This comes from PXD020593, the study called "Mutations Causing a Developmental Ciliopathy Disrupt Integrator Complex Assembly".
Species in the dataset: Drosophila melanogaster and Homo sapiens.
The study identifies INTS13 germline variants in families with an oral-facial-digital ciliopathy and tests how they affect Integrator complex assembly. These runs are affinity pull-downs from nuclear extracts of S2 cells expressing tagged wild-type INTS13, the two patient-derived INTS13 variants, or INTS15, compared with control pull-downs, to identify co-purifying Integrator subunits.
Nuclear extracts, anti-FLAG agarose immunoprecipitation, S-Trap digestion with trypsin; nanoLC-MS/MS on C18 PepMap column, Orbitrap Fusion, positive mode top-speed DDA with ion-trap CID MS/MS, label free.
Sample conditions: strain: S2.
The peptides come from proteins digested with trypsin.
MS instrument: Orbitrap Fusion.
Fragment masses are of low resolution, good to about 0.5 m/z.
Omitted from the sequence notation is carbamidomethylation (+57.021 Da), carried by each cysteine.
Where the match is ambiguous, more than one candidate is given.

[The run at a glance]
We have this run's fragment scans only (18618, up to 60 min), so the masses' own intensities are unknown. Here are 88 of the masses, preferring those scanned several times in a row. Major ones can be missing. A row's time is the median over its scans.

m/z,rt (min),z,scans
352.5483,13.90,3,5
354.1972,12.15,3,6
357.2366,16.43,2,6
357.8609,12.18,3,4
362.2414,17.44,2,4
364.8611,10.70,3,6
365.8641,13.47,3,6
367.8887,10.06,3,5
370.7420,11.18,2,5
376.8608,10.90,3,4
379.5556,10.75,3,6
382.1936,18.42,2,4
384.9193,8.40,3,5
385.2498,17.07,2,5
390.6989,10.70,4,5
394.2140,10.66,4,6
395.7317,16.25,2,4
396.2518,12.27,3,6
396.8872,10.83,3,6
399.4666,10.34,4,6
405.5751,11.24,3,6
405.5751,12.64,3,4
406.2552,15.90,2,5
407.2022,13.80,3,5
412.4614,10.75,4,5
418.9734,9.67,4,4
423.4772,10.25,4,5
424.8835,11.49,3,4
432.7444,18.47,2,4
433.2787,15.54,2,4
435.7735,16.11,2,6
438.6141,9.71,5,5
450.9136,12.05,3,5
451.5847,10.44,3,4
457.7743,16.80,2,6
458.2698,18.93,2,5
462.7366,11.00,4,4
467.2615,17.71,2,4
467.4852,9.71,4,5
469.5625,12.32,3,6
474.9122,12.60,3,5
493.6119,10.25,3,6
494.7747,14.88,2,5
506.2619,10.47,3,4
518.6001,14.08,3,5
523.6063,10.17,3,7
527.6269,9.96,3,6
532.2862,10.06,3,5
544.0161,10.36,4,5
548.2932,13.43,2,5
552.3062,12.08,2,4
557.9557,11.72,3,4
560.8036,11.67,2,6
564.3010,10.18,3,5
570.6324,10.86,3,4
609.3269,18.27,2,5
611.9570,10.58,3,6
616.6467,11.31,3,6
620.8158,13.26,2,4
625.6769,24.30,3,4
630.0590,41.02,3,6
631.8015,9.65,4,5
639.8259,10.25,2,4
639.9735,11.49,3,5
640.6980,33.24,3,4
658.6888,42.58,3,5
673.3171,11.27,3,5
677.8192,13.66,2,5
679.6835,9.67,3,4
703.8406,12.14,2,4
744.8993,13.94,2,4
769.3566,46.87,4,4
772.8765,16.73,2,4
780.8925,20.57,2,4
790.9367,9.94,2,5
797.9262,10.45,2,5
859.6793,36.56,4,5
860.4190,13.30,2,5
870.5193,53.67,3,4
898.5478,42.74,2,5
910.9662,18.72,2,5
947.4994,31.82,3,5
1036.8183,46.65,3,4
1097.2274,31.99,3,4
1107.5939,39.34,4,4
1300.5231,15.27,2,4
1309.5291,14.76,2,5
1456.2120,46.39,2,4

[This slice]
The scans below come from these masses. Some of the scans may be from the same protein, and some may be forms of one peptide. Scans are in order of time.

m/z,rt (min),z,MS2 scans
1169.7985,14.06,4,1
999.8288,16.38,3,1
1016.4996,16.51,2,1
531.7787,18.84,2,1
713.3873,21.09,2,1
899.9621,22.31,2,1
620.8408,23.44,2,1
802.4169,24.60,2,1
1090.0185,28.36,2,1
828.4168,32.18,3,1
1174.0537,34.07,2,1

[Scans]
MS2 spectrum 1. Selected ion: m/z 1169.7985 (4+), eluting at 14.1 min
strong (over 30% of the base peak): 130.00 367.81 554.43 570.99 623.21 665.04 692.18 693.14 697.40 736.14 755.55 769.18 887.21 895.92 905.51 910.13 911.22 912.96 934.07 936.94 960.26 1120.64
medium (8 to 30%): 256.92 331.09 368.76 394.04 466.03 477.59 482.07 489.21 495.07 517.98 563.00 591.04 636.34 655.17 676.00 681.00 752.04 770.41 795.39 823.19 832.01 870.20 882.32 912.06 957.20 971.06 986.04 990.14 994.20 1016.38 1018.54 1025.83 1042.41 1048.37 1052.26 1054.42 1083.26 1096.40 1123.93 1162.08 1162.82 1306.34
First choice: HTQIQQQQQQQQQQQQQQQQQQQQQQQQAAASMPEYQR - 60% or another sequence or form - 40%
From: SANT domain protein SMRTER (Smr, Q9U4I2), if the peptide is right
Interpreted peaks: 466.03 y3+, 591.04 b5-NH3+, 692.18 y5+, 693.14 y5+ 13C, 736.14 b6+, 823.19 y6+, 882.32 y15++, 910.13 y7+, 1052.26 y9+, 1120.64 b9+

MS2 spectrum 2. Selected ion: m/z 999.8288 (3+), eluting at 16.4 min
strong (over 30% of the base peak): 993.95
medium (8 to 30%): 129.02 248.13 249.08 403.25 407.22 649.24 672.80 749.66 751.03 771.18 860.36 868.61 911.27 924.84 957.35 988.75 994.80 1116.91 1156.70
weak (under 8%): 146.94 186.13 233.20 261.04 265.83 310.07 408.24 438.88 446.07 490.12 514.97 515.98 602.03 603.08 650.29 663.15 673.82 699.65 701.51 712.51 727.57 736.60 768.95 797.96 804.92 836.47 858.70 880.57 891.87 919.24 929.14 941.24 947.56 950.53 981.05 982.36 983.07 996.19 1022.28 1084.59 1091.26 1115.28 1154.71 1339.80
First choice: QHLQLQQQQQQQHPPEPFGGQQPYK - 90%
From: SANT domain protein SMRTER (Smr, Q9U4I2)
Interpreted peaks: 129.02 y1-H2O+, 248.13 b2-H2O+, 249.08 b2-NH3+, 310.07 y2+, 407.22 y3+, 408.24 y3+ 13C, 438.88 b7++, 672.80 y12++, 751.03 y19+++, 860.36 y15-H2O++, 957.35 y24+++, 988.75 y17-H2O++ or b16++, 993.95 precursor-H2O+++, 1116.91 y19-H2O++ or y19-NH3++

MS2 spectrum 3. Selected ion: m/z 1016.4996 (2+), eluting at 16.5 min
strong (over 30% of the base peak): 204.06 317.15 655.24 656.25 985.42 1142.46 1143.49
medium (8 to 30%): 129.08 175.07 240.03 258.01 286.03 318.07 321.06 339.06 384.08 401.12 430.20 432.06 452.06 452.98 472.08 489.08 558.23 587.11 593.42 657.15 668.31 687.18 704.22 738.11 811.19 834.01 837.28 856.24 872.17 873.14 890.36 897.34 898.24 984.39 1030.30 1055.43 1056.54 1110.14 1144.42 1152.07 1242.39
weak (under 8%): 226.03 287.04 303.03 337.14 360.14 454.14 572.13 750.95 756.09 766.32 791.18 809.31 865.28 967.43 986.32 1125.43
First choice: SSEQGTNSVSASNQPQLLGK - 99%
From: LD07342p (mip130, Q9W542)
Interpreted peaks: 175.07 b2+, 204.06 y2+, 286.03 b3-H2O+, 317.15 y3+, 430.20 y4+, 432.06 b4+, 472.08 b5-NH3+, 489.08 b5+, 558.23 y5+, 572.13 b6-H2O+, 655.24 y6+, 656.25 y6+ 13C, 687.18 b7-NH3+, 704.22 b7+, 766.32 y7-NH3+, 791.18 b8+, 872.17 b9-H2O+, 890.36 b9+, 897.34 y8+, 898.24 y8+ 13C, 967.43 y9-NH3+, 984.39 y9+, 1030.30 b11-H2O+, 1055.43 y10+, 1125.43 y11-NH3+, 1142.46 y11+, 1143.49 y11+ 13C

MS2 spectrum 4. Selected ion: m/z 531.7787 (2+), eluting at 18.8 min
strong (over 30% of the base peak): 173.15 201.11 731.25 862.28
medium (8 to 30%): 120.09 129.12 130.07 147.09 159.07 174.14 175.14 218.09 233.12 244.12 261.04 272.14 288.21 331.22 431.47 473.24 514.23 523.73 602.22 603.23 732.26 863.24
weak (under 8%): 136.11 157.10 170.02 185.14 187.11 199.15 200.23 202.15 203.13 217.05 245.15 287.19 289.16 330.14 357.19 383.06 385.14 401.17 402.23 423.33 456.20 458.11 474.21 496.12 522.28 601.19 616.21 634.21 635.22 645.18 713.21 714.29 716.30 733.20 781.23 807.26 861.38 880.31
First choice: SLMEEAALAK - 99%
From: SANT domain protein SMRTER (Smr, Q9U4I2)
Interpreted peaks: 129.12 y1-H2O+, 130.07 y1-NH3+, 147.09 y1+, 173.15 a2+, 201.11 b2+, 218.09 y2+, 331.22 y3+, 385.14 y4-NH3+, 402.23 y4+, 456.20 y5-NH3+, 473.24 y5+, 523.73 precursor-NH3++, 602.22 y6+, 603.23 y6+ 13C, 731.25 y7+, 862.28 y8+, 863.24 y8+ 13C

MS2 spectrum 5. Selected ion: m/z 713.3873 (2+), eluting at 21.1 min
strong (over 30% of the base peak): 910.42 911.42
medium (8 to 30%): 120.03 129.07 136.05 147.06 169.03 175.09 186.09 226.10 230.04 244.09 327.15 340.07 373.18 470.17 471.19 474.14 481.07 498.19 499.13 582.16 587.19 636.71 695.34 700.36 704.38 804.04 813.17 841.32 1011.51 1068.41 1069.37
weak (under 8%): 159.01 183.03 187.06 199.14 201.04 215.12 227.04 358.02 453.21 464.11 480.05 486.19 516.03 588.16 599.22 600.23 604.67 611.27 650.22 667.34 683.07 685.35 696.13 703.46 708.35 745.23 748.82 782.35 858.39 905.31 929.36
First choice: GGDQGTPLIITPTR - 99%
From: SANT domain protein SMRTER (Smr, Q9U4I2)
Interpreted peaks: 175.09 y1+, 230.04 b3+, 340.07 b4-H2O+, 358.02 b4+, 373.18 y3+, 474.14 y4+, 498.19 b6-H2O+, 516.03 b6+, 587.19 y5+, 588.16 y5+ 13C, 700.36 y6+, 704.38 precursor-H2O++, 708.35 b8-H2O+, 910.42 y8+, 911.42 y8+ 13C, 1011.51 y9+, 1068.41 y10+, 1069.37 y10+ 13C

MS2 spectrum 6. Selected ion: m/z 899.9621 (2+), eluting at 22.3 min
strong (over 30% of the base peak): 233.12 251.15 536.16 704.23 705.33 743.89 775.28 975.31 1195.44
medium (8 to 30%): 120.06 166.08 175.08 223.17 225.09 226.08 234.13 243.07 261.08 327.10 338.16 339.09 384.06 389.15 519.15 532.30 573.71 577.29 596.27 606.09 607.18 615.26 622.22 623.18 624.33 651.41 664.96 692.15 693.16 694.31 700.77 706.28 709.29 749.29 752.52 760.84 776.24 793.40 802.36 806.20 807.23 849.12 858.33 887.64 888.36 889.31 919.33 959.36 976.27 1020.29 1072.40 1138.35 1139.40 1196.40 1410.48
First choice: FIQNTGYSIAPAPTYR - 99%
From: SANT domain protein SMRTER (Smr, Q9U4I2)
Interpreted peaks: 175.08 y1+, 233.12 a2+, 243.07 b2-H2O+, 261.08 b2+, 338.16 y2+, 389.15 b3+, 519.15 y4-NH3+, 536.16 y4+, 607.18 y5+, 704.23 y6+, 705.33 y6+ 13C, 775.28 y7+, 776.24 y7+ 13C, 806.20 b7-H2O+, 888.36 y8+, 889.31 y8+ 13C, 975.31 y9+, 976.27 y9+ 13C, 1138.35 y10+, 1139.40 y10+ 13C, 1195.44 y11+, 1196.40 y11+ 13C, 1410.48 y13+

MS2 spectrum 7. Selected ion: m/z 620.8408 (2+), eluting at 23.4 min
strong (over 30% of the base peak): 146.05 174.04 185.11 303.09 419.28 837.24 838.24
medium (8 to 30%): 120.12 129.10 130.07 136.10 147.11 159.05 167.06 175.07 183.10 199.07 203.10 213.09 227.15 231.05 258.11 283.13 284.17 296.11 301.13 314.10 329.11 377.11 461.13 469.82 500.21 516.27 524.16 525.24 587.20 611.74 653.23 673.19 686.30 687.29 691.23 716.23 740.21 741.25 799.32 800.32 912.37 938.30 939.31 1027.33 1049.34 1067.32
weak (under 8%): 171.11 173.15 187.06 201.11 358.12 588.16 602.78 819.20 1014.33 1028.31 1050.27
First choice: GDGVILVSPPMR - 90%
From: U6 snRNA-associated Sm-like protein LSm3 (LSm3, Q8IGW7)
Interpreted peaks: 173.15 b2+, 175.07 y1+, 301.13 a4+, 329.11 b4+, 500.21 y4+, 587.20 y5+, 588.16 y5+ 13C, 611.74 precursor-H2O++, 686.30 y6+, 687.29 y6+ 13C, 799.32 y7+, 800.32 y7+ 13C, 912.37 y8+

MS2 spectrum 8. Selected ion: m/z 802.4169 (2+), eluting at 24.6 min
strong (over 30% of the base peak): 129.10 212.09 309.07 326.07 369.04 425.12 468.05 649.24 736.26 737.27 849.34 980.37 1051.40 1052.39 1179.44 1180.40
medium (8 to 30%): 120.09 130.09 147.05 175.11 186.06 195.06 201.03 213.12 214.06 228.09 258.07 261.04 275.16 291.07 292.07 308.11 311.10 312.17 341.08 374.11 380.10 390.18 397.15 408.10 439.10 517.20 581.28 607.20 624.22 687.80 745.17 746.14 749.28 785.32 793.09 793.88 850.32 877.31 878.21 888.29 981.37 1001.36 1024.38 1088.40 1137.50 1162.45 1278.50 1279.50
First choice: NPNVQAMISPTYLR - 99%
From: LD07342p (mip130, Q9W542)
Interpreted peaks: 175.11 y1+, 195.06 b2-NH3+, 212.09 b2+, 308.11 b3-H2O+, 309.07 b3-NH3+, 326.07 b3+, 397.15 a4+, 408.10 b4-NH3+, 425.12 b4+, 607.20 b6-NH3+, 624.22 b6+, 649.24 y5+, 736.26 y6+, 737.27 y6+ 13C, 849.34 y7+, 980.37 y8+, 981.37 y8+ 13C, 1024.38 a10+, 1051.40 y9+, 1162.45 y10-NH3+, 1179.44 y10+, 1180.40 y10+ 13C, 1278.50 y11+, 1279.50 y11+ 13C

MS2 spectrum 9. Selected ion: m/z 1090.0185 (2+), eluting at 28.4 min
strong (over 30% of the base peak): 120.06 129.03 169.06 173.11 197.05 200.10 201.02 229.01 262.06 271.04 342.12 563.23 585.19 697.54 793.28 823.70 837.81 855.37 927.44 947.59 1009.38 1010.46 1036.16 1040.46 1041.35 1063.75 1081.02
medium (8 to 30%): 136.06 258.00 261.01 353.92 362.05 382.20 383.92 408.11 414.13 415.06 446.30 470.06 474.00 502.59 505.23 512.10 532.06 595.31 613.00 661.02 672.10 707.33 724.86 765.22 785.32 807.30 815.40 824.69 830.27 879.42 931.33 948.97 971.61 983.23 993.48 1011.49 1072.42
First choice: AQAAQPQCIIDSMTTGVMTR - 90%
From: SANT domain protein SMRTER (Smr, Q9U4I2)
Interpreted peaks: 200.10 b2+, 271.04 b3+, 342.12 b4+, 470.06 b5+, 563.23 y5+, 765.22 y7+, 855.37 b8+, 879.42 y8-NH3+, 1081.02 precursor-H2O++

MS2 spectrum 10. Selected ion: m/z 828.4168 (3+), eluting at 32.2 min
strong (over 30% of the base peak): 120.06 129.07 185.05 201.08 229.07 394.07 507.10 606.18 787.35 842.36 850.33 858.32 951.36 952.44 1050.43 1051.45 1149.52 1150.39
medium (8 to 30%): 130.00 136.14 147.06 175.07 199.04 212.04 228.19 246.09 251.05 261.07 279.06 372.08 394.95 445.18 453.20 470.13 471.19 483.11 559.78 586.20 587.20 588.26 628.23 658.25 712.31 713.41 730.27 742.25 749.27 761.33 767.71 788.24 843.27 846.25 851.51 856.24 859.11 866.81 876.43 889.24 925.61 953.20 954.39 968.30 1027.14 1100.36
First choice: GTAAAVAAVAAAEEEANQAEAAALANK - 99%
From: LD07342p (mip130, Q9W542)
Interpreted peaks: 129.07 y1-H2O+, 147.06 y1+, 212.04 b3-H2O+, 261.07 y2+, 372.08 b5+, 394.07 y8++, 445.18 y4+, 453.20 b6-H2O+, 586.20 y12++, 658.25 y7+, 712.31 b9+, 749.27 b17++, 787.35 y8+, 858.32 y9+, 925.61 b12+, 1100.36 y11+

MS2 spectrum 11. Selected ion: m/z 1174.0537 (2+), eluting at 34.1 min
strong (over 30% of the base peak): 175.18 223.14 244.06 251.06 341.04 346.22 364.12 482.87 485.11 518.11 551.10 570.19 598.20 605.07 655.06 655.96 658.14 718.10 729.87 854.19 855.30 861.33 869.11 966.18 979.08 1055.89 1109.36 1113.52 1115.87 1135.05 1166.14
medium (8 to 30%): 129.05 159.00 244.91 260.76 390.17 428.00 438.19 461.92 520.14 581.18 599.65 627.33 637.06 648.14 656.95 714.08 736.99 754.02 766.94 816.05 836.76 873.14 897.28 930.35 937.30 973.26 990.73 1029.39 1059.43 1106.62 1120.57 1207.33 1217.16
First choice: SPQDGIFAGTVAAYDSLNAMYR - 90%
From: LD07342p (mip130, Q9W542)
Interpreted peaks: 175.18 y1+, 428.00 b4+, 485.11 b5+, 581.18 b6-NH3+, 598.20 b6+, 854.19 y7+, 855.30 b9-H2O+, 873.14 b9+

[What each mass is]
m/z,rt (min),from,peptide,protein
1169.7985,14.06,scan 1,HTQIQQQQQQQQQQQQQQQQQQQQQQQQAAASMPEYQR (uncertain),"Smr, if the peptide is right"
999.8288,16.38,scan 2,QHLQLQQQQQQQHPPEPFGGQQPYK,Smr
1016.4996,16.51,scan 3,SSEQGTNSVSASNQPQLLGK,mip130
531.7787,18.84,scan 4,SLMEEAALAK,Smr
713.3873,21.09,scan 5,GGDQGTPLIITPTR,Smr
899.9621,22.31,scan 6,FIQNTGYSIAPAPTYR,Smr
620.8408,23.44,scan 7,GDGVILVSPPMR,LSm3
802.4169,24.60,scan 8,NPNVQAMISPTYLR,mip130
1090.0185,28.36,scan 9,AQAAQPQCIIDSMTTGVMTR,Smr
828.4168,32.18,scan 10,GTAAAVAAVAAAEEEANQAEAAALANK,mip130
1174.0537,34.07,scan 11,SPQDGIFAGTVAAYDSLNAMYR,mip130

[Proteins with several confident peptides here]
- Scans 2, 4, 5, 6 and 9: 5 peptides of SANT domain protein SMRTER (Smr, Q9U4I2). These scans cover residues 186-201, 394-418, 626-635, 938-957 and 1711-1724 of its 3469 residues. Scan 1 may belong here too.
- Scans 3, 8, 10 and 11: 4 peptides of LD07342p (mip130, Q9W542). These scans cover residues 205-224, 257-283, 420-441 and 668-681 of its 986 residues.